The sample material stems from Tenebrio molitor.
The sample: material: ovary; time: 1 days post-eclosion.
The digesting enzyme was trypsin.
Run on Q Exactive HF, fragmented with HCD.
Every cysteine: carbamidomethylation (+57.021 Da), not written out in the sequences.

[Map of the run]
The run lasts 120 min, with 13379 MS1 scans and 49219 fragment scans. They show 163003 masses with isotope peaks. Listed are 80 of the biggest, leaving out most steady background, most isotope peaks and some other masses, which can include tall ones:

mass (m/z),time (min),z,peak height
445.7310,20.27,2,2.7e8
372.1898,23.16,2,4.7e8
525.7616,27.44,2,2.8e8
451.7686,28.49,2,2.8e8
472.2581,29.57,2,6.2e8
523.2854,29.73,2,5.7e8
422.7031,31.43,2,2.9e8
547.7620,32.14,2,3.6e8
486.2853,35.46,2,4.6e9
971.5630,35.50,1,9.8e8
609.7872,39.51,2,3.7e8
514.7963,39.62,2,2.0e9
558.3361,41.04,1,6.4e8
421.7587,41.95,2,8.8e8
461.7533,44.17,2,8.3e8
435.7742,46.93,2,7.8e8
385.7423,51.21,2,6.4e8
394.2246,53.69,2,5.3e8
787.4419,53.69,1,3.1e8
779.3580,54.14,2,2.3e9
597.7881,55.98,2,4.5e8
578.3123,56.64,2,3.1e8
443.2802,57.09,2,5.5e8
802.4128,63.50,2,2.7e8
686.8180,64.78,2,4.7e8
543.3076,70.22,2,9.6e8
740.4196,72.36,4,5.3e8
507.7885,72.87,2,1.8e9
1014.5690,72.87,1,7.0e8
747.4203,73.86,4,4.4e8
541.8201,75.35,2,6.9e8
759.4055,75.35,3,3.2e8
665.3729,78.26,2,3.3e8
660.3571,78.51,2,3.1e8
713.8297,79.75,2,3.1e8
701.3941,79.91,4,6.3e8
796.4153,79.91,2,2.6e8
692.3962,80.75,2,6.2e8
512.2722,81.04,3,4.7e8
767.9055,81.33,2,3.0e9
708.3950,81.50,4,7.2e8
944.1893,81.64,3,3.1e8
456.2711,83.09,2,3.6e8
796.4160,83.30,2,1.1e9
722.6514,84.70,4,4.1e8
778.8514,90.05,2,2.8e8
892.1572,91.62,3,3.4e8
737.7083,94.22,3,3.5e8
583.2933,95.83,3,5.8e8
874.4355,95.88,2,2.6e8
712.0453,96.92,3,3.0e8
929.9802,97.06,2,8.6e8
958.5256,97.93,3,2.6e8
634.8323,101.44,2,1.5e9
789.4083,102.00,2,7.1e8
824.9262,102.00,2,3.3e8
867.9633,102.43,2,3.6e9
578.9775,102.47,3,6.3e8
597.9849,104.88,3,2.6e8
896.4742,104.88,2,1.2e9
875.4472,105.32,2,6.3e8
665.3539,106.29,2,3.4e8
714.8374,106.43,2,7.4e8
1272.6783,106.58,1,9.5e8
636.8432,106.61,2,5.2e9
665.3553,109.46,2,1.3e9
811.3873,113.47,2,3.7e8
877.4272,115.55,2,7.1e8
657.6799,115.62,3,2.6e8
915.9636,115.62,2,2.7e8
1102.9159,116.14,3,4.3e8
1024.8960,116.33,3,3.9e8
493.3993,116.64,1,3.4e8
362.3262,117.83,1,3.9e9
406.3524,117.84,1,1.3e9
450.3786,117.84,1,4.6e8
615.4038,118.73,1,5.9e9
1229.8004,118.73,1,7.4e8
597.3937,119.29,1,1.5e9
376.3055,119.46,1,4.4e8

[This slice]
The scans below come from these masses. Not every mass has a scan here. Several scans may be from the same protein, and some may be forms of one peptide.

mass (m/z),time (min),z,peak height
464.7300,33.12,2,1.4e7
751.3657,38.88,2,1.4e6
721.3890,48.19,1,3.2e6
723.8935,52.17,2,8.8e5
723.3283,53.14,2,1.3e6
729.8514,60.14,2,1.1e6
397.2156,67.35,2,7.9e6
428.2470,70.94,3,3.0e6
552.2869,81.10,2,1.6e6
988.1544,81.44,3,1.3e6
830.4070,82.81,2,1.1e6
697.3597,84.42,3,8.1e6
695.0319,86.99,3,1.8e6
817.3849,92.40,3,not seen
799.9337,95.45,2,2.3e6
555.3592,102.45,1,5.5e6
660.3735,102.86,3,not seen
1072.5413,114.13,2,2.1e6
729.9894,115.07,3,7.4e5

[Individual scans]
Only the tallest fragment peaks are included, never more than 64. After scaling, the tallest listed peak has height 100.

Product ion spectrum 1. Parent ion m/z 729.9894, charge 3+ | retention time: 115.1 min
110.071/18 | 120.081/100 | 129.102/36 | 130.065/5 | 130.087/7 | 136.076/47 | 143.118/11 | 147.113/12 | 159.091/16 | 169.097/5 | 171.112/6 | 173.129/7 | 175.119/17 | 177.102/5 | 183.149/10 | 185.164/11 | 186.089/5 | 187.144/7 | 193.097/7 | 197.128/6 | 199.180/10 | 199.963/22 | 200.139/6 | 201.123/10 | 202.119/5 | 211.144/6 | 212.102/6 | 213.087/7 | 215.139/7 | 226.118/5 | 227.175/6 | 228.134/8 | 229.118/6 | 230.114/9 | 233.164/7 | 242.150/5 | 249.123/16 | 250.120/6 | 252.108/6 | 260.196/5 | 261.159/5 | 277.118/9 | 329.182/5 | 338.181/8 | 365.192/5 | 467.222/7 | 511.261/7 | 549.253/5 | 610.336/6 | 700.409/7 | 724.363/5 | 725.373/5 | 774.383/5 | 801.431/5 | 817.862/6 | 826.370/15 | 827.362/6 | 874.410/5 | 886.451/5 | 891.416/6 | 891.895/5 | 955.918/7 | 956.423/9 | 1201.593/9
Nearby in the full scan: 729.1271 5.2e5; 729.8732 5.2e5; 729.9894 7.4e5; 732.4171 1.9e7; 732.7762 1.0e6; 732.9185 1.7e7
Ranking: {"FEEFGFAFDRDPFDEYR picked at isotope +1": "95%"}
Peak labels: {"y1": 175.119, "y2": 338.181, "y3": 467.222, "y6": 826.370, "y8++": 549.253, "y13++": 817.862, "y15++": 955.918, "b2": 277.118, "a2": 249.123, "Imm-F": 120.081, "Imm-Y": 136.076, "y15++ isotope": 956.423}

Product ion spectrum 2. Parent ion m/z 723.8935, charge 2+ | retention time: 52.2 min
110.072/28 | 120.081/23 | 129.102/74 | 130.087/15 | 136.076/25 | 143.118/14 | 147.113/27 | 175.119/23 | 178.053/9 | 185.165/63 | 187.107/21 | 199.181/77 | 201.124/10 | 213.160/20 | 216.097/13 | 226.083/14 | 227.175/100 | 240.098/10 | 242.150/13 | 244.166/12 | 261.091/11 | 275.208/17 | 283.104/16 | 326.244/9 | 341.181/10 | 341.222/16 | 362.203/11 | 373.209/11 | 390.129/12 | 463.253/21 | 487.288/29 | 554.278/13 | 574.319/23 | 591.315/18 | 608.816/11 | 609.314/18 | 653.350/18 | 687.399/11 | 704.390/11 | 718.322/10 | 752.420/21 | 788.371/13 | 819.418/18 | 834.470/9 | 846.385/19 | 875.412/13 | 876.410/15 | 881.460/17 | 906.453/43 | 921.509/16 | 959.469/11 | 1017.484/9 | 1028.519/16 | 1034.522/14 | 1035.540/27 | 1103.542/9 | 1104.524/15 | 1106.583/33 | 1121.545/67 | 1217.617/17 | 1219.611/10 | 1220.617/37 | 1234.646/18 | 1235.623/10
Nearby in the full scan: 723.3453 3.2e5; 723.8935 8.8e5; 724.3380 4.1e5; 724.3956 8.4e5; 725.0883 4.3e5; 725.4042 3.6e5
Ranking: {"LLVSQSDIQTSQK": "99%"}
Peak labels: {"y1": 147.113, "y3": 362.203, "y4": 463.253, "y5": 591.315, "y6": 704.390, "y7": 819.418, "y8": 906.453, "y9": 1034.522, "y10": 1121.545, "y11": 1220.617, "b2": 227.175, "b3": 326.244, "y1-H2O": 129.102, "y1-NH3": 130.087, "y9-NH3": 1017.484, "y10-H2O": 1103.542, "y10-NH3": 1104.524, "a2": 199.181}

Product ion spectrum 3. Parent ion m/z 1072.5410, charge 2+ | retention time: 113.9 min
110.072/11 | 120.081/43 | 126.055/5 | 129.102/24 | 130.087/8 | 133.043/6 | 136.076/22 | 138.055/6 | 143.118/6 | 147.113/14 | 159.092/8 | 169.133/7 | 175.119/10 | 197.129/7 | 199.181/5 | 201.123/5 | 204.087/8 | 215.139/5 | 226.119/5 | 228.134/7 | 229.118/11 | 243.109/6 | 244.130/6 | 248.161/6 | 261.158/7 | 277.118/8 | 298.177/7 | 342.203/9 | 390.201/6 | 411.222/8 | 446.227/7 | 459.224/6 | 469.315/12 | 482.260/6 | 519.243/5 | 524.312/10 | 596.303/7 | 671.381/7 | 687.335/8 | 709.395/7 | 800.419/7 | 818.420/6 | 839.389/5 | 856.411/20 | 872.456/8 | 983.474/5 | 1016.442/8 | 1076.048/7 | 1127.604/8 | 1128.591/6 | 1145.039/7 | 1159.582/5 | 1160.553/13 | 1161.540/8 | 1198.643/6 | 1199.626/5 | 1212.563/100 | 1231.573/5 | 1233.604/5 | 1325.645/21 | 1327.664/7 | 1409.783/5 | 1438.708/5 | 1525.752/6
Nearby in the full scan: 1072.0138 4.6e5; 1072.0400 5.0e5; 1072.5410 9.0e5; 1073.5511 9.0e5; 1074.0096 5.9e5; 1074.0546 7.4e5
Ranking: {"VELFESIIPVCPPACGQAR picked at isotope +1": "99%"}
Peak labels: {"y1": 175.119, "y8": 856.411, "y9": 1016.442, "y11": 1212.563, "y12": 1325.645, "y14": 1525.752, "b2": 229.118, "b3": 342.203, "b7": 818.420, "y8-NH3": 839.389, "b6-H2O": 687.335, "b7-H2O": 800.419, "a2": 201.123, "internal PV-CO": 169.133, "internal PV": 197.129, "internal LF": 261.158, "internal FE": 277.118, "internal ELF": 390.201, "internal ELFE": 519.243, "Imm-F": 120.081, "Imm-C(cam)": 133.043}

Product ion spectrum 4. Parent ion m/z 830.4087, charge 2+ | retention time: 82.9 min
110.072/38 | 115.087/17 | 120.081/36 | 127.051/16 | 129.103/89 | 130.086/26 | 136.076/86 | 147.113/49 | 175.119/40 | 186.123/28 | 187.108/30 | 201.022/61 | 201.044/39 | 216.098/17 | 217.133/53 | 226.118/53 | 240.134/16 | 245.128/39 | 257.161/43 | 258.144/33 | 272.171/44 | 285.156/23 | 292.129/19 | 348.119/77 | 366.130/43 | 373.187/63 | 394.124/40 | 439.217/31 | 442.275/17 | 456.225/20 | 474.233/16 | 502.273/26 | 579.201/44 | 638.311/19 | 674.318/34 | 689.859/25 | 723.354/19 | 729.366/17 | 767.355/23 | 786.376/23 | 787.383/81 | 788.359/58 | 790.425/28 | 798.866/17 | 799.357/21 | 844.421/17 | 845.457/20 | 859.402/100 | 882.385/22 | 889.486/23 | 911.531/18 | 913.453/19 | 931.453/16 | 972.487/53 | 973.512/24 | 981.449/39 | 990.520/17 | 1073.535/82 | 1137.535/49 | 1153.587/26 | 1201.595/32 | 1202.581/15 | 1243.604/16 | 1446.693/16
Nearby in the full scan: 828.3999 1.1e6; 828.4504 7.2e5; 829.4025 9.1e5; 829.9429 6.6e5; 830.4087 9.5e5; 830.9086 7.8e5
Ranking: {"DVPFQTLANGDNNVR": "99%"}
Peak labels: {"y1": 175.119, "y4": 502.273, "y6": 674.318, "y7": 788.359, "y8": 859.402, "y9": 972.487, "y10": 1073.535, "y11": 1201.595, "y13++": 723.354, "y2-NH3": 257.161, "a2": 187.108, "internal PFQ": 373.187, "internal PFQT": 474.233, "Imm-F": 120.081}

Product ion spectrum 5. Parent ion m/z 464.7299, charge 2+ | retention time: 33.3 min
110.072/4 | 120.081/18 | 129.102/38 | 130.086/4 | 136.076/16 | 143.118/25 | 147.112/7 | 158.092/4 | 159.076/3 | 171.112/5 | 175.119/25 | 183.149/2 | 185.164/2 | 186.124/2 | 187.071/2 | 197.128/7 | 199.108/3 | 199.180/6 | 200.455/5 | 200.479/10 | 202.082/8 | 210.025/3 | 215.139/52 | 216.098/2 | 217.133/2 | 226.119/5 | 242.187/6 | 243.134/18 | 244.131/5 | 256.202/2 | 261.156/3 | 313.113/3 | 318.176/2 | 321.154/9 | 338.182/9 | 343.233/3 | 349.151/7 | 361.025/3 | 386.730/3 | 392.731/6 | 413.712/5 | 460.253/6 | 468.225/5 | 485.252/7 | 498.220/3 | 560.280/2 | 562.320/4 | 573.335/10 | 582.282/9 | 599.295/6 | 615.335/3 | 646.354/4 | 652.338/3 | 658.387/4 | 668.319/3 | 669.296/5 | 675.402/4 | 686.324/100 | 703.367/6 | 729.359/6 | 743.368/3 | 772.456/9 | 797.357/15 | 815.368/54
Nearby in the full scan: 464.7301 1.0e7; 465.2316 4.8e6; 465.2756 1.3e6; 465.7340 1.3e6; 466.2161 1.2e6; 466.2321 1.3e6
Ranking: {"IESWEHK": "65%"}
Peak labels: {"y1": 147.112, "y4": 599.295, "y5": 686.324, "y6": 815.368, "b2": 243.134, "y1-H2O": 129.102, "y1-NH3": 130.086, "y5-H2O": 668.319, "y5-NH3": 669.296, "y6-H2O": 797.357, "a2": 215.139, "Imm-H": 110.072}

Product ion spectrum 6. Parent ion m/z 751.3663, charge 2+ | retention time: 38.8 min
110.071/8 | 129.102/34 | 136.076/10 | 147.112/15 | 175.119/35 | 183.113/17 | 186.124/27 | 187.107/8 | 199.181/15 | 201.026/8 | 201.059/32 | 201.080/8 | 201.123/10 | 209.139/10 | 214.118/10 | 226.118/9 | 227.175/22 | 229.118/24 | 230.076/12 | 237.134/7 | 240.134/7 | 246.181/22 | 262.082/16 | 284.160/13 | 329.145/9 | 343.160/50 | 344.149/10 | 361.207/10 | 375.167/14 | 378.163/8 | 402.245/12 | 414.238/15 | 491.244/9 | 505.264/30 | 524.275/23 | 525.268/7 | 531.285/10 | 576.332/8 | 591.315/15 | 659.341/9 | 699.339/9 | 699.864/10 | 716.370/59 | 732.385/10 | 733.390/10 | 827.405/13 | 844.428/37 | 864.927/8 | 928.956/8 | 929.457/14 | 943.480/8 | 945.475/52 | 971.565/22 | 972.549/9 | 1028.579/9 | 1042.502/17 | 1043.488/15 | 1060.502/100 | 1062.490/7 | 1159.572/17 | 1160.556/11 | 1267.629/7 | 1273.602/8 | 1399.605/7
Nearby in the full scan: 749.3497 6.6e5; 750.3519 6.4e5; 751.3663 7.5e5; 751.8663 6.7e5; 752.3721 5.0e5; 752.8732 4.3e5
Ranking: {"LDNVDTQGQENIR": "99%"}
Peak labels: {"y1": 175.119, "y3": 402.245, "y4": 531.285, "y5": 659.341, "y6": 716.370, "y7": 844.428, "y8": 945.475, "y9": 1060.502, "y10": 1159.572, "y11": 1273.602, "b2": 229.118, "b3": 343.160, "y6-NH3": 699.339, "y7-NH3": 827.405, "y9-H2O": 1042.502, "y9-NH3": 1043.488, "a2": 201.123, "internal NV-CO": 186.124, "internal NV": 214.118, "internal DN": 230.076, "internal DNV": 329.145}

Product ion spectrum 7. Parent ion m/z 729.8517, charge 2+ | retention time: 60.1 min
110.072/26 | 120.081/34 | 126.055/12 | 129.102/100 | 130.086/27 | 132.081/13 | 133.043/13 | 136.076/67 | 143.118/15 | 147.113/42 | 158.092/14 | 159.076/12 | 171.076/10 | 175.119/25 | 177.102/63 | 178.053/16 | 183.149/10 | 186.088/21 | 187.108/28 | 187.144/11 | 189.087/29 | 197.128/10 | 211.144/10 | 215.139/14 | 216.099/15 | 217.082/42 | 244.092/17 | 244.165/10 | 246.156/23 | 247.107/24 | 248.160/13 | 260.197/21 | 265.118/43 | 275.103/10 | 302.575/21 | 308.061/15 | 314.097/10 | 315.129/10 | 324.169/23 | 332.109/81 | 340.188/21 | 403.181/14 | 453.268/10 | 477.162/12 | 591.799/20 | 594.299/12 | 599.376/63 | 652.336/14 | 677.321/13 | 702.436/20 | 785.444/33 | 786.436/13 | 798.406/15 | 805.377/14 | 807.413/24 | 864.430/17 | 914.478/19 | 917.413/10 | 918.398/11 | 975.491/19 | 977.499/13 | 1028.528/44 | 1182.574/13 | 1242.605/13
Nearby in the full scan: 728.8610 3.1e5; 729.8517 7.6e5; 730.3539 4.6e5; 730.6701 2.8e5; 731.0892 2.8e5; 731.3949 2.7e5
Ranking: {"SEDVNEGEPLELK": "99%"}
Peak labels: {"y1": 147.113, "y2": 260.197, "y5": 599.376, "y7": 785.444, "y8": 914.478, "y9": 1028.528, "b2": 217.082, "b3": 332.109, "y1-H2O": 129.102, "y1-NH3": 130.086, "b3-H2O": 314.097, "a2": 189.087, "internal EPL": 340.188, "internal PLEL": 453.268}

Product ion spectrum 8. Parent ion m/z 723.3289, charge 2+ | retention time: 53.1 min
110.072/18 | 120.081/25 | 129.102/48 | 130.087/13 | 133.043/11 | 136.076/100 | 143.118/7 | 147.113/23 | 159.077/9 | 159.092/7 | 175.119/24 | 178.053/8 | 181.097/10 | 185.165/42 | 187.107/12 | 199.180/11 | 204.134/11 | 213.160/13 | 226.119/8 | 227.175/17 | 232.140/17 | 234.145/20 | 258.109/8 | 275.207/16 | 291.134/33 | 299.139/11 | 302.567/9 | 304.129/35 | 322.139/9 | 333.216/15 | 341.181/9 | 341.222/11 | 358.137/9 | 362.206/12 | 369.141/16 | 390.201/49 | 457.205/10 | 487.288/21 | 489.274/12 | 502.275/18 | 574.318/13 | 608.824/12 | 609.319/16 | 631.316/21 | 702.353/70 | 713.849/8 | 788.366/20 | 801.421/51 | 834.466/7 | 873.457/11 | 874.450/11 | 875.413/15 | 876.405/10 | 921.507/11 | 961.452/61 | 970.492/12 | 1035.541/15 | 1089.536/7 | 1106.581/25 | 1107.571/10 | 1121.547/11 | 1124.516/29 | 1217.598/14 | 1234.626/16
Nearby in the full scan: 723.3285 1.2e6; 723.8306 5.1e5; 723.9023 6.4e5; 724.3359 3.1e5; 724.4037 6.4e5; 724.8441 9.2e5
Ranking: {"GTYYCVAENGVGR": "99%"}
Peak labels: {"y1": 175.119, "y2": 232.140, "y5": 502.275, "y6": 631.316, "y7": 702.353, "y8": 801.421, "y9": 961.452, "y10": 1124.516, "b2": 159.077, "b3": 322.139, "b3-H2O": 304.129, "Imm-C(cam)": 133.043, "Imm-Y": 136.076}

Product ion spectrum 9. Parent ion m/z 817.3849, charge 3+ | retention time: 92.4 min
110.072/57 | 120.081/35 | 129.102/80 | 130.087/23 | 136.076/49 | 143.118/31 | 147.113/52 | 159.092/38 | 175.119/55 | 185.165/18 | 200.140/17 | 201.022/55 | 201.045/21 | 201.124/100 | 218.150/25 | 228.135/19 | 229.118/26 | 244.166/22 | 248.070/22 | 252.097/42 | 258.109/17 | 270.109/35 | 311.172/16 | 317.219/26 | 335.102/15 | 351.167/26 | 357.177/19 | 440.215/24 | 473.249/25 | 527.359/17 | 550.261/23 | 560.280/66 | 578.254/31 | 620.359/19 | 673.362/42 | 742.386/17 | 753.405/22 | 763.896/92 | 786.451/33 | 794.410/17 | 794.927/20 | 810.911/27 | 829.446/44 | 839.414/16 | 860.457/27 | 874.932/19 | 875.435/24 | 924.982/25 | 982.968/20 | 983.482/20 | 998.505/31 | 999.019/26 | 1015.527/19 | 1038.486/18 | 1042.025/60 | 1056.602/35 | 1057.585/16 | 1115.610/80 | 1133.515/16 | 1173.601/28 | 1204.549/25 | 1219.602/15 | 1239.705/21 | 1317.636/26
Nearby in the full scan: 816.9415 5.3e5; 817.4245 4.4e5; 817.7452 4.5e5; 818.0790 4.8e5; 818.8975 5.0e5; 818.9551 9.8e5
Ranking: {"DIQETDAGFYHCQVLISPSNR": "99%"}
Peak labels: {"y1": 175.119, "y4": 473.249, "y5": 560.280, "y6": 673.362, "y7": 786.451, "y10": 1173.601, "y14++": 839.414, "y15++": 874.932, "y17++": 982.968, "b2": 229.118, "b3": 357.177, "y18-H2O++": 1038.486, "a2": 201.124, "Imm-H": 110.072, "Imm-F": 120.081, "Imm-Y": 136.076, "y15++ isotope": 875.435}

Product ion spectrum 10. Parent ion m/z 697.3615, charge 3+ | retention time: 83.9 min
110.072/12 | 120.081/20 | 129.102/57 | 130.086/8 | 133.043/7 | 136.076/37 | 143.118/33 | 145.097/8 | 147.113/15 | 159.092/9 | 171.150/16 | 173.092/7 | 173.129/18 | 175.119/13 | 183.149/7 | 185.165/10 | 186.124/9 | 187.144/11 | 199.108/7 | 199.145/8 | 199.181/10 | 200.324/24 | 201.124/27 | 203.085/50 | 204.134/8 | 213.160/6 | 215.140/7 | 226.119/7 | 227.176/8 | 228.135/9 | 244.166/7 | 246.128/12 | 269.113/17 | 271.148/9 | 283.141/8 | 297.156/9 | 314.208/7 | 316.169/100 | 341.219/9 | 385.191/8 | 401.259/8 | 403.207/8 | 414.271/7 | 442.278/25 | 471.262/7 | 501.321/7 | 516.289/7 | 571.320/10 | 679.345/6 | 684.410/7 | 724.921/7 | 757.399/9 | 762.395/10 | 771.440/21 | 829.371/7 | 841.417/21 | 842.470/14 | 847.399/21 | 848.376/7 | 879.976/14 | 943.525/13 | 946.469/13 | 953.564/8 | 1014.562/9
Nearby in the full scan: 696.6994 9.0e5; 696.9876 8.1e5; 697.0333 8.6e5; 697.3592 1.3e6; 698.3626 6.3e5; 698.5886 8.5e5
Ranking: {"KAACDTSLVQATASLEPIGR picked at isotope +2": "45%", "KAACDTSLVQ(deam)ATASLEPIGR picked at isotope +1": "45%"}
Peak labels for the first candidate: {"y1": 175.119, "y4": 442.278, "y5": 571.320, "y6": 684.410, "y7": 771.440, "y8": 842.470, "y9": 943.525, "y10": 1014.562, "b8": 847.399, "b9": 946.469, "Imm-C(cam)": 133.043}

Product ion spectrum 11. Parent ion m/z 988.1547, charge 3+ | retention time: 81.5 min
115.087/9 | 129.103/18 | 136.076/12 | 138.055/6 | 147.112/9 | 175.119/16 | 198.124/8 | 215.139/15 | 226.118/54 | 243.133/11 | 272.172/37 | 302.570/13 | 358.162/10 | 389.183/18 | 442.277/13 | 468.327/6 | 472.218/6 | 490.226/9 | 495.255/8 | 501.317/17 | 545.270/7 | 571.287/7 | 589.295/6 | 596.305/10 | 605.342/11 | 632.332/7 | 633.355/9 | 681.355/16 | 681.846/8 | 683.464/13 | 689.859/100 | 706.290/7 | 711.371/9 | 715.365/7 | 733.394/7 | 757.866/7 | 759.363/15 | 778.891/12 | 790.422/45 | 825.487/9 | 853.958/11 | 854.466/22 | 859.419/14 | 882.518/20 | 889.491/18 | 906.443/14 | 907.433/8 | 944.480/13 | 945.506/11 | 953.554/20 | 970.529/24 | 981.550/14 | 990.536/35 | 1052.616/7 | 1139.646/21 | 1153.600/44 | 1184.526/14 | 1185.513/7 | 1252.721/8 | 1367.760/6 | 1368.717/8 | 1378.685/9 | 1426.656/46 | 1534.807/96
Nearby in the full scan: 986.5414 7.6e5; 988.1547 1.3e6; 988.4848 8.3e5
Ranking: unidentified

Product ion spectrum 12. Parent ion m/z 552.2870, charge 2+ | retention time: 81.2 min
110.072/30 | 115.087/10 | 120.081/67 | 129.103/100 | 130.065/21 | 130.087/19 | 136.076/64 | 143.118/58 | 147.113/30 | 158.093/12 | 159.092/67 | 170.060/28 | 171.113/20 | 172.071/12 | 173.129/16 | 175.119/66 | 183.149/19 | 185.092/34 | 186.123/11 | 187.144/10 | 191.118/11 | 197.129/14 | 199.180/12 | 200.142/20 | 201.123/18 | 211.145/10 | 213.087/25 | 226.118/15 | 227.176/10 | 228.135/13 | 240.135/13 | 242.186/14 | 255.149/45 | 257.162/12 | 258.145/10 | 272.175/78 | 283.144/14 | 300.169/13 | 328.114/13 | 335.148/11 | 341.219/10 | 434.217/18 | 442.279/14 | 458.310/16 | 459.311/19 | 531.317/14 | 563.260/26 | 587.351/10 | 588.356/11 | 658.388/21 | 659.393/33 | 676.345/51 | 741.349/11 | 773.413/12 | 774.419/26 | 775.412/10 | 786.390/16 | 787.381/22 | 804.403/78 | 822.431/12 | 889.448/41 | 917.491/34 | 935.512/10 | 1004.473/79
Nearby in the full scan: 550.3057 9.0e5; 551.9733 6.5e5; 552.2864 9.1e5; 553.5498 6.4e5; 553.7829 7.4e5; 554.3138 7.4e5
Ranking: {"WLQLEVCR": "99%"}
Peak labels: {"y1": 175.119, "y2": 335.148, "y3": 434.217, "y4": 563.260, "y5": 676.345, "y6": 804.403, "y7": 917.491, "b2": 300.169, "y1-NH3": 158.093, "y6-H2O": 786.390, "y6-NH3": 787.381, "a2": 272.175, "Imm-W": 159.092}

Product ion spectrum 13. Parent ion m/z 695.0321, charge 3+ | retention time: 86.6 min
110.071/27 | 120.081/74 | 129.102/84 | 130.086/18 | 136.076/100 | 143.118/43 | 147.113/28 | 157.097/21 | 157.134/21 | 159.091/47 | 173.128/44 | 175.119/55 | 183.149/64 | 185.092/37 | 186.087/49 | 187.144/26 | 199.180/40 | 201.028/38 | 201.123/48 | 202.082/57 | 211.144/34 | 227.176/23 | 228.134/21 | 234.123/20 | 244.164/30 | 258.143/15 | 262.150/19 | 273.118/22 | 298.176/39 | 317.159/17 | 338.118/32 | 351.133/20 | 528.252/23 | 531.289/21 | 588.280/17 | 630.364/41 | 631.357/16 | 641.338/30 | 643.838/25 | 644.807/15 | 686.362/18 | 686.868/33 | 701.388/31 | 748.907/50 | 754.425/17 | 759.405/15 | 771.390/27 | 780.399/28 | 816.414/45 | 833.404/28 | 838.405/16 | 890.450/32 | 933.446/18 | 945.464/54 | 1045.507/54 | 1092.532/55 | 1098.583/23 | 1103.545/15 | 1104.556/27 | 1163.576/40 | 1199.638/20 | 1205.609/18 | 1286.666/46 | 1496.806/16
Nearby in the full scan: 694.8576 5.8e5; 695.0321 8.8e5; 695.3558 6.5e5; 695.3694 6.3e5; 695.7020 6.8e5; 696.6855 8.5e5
Ranking: {"SNANSLPISTGSSLILHESR": "99%"}
Peak labels: {"y1": 175.119, "y2": 262.150, "y4": 528.252, "y5": 641.338, "y6": 754.425, "y10": 1098.583, "y11": 1199.638, "y12": 1286.666, "y12++": 643.838, "y14": 1496.806, "y14++": 748.907, "b2": 202.082, "b3": 273.118, "Imm-H": 110.071}
Probable co-eluting peptide: SPLFEDAVVEAGR, 2+, precursor 695.36. Ions: b2 185.092, b3 298.176, y5 531.289, y9 945.464, y10 1092.532, y11 1205.609

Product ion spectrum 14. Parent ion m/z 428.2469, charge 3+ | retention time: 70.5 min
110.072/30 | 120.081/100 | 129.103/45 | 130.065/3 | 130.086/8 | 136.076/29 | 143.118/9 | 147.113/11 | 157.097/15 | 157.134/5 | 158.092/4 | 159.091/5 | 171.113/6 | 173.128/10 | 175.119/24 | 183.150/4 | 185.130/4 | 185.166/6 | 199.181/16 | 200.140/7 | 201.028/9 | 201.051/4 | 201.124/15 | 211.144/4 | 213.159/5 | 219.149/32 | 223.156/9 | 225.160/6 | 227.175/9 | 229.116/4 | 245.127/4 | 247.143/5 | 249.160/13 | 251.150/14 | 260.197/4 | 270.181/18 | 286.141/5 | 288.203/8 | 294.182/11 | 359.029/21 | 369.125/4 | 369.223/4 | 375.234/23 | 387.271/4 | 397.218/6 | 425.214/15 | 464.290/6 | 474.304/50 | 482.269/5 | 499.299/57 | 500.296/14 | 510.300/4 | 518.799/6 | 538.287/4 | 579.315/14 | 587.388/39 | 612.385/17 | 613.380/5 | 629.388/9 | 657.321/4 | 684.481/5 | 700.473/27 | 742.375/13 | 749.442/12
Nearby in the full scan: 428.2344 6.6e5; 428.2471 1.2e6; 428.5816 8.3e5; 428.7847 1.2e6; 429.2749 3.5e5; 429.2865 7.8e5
Ranking: {"FVSSIHIPINR": "98%"}
Peak labels: {"y1": 175.119, "y4": 499.299, "y5": 612.385, "y6": 749.442, "y9++": 518.799, "b2": 247.143, "y1-NH3": 158.092, "y4-NH3": 482.269, "a2": 219.149, "internal SSIH": 425.214, "Imm-H": 110.072, "Imm-F": 120.081}

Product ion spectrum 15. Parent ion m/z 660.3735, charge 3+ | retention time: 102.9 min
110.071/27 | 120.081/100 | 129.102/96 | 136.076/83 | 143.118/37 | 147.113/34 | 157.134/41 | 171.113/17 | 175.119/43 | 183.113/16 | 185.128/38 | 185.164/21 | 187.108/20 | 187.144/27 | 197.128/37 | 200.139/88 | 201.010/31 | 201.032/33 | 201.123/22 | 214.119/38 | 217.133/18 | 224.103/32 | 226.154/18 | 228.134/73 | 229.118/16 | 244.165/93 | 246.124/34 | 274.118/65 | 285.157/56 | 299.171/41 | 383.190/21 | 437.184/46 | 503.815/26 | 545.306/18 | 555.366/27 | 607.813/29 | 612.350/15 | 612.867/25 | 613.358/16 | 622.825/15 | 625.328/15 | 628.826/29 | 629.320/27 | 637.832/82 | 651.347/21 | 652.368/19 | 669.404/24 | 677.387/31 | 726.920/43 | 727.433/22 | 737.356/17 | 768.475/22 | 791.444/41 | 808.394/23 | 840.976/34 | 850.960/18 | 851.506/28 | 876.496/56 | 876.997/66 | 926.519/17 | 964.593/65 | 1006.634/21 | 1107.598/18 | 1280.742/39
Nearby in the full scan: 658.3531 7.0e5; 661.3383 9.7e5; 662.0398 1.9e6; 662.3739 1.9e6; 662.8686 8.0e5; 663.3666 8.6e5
Ranking: {"NIAVEVEFAPVVSVPRPR": "90%"}
Peak labels: {"y1": 175.119, "y9++": 503.815, "y11++": 612.867, "y12++": 677.387, "y13++": 726.920, "y14++": 791.444, "y15++": 840.976, "y16++": 876.496, "b2": 228.134, "b3": 299.171, "a2": 200.139, "Imm-F": 120.081, "y16++ isotope": 876.997}

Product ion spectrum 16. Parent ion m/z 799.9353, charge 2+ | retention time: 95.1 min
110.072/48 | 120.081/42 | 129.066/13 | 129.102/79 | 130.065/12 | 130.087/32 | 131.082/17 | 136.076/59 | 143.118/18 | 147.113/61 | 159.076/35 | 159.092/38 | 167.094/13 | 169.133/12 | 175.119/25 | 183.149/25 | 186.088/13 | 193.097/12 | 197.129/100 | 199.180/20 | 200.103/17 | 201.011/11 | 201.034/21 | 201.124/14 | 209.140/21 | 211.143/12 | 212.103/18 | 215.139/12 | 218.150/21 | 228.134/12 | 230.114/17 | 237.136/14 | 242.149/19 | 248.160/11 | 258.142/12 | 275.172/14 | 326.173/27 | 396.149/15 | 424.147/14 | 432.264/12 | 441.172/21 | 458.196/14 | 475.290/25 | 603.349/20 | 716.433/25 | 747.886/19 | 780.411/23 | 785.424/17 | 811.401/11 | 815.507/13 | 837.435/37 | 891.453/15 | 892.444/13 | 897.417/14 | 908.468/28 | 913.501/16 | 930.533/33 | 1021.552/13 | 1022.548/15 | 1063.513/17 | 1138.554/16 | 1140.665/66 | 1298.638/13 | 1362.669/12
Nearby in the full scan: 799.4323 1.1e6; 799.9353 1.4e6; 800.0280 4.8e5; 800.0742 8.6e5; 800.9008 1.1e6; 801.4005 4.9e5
Ranking: {"SAANNPIDVIQSIQK picked at isotope +1": "99%"}
Peak labels: {"y1": 147.113, "y2": 275.172, "y4": 475.290, "y5": 603.349, "y6": 716.433, "y7": 815.507, "y8": 930.533, "y10": 1140.665, "b2": 159.076, "b3": 230.114, "b5": 458.196, "y1-H2O": 129.102, "y1-NH3": 130.087, "y2-NH3": 258.142, "y8-NH3": 913.501, "b3-H2O": 212.103, "b5-NH3": 441.172, "a2": 131.082, "internal PID": 326.173}

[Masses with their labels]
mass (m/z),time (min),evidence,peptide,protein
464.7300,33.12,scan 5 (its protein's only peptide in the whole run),IESWEHK (uncertain),"Uncharacterized protein (A0A8J6HHG8), if the peptide is right (rests on one peptide)"
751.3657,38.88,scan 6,LDNVDTQGQENIR,BAG domain-containing protein (A0A8J6LCN5)
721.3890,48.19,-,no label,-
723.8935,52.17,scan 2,LLVSQSDIQTSQK,FAS1 domain-containing protein (A0A8J6LAN9)
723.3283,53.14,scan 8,GTYYCVAENGVGR,Ig-like domain-containing protein (A0A8J6L6W2)
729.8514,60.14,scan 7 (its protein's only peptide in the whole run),SEDVNEGEPLELK,Muscle M-line assembly protein unc-89 (A0A8J6H4E6) (rests on one peptide)
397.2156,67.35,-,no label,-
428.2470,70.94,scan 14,FVSSIHIPINR,BAG domain-containing protein (A0A8J6LCN5)
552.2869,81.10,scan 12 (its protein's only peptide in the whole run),WLQLEVCR,C3H1-type domain-containing protein (A0A8J6H9N2) (rests on one peptide)
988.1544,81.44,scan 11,no label,-
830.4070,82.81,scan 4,DVPFQTLANGDNNVR,FAS1 domain-containing protein (A0A8J6LAN9)
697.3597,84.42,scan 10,KAACDTSLVQATASLEPIGR picked at isotope +2 (uncertain),Peptidase S1 domain-containing protein (A0A8J6HEM3)
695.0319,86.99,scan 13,SNANSLPISTGSSLILHESR,Ig-like domain-containing protein (A0A8J6L6W2)
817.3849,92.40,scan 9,DIQETDAGFYHCQVLISPSNR,Ig-like domain-containing protein (A0A8J6L6W2)
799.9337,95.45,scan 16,SAANNPIDVIQSIQK picked at isotope +1,BAG domain-containing protein (A0A8J6LCN5)
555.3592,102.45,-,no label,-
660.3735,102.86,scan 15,NIAVEVEFAPVVSVPRPR,Ig-like domain-containing protein (A0A8J6L6W2)
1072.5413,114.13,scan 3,VELFESIIPVCPPACGQAR picked at isotope +1,Ig-like domain-containing protein (A0A8J6L6W2)
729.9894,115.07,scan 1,FEEFGFAFDRDPFDEYR picked at isotope +1,BAG domain-containing protein (A0A8J6LCN5)

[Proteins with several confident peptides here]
- Scans 1, 6, 14 and 16: 4 peptides of BAG domain-containing protein (GEV33_005433, A0A8J6LCN5). These scans cover residues 93-109, 178-188, 315-329 and 364-376 of its 816 residues.
- Scans 2 and 4: 2 peptides of FAS1 domain-containing protein (GEV33_010428, A0A8J6LAN9). These scans cover residues 303-315 and 555-569 of its 687 residues.
- Scans 3, 8, 9, 13 and 15: 5 peptides of Ig-like domain-containing protein (GEV33_010186, A0A8J6L6W2). These scans cover residues 51-70, 88-108, 186-198, 203-220 and 302-320 of its 366 residues.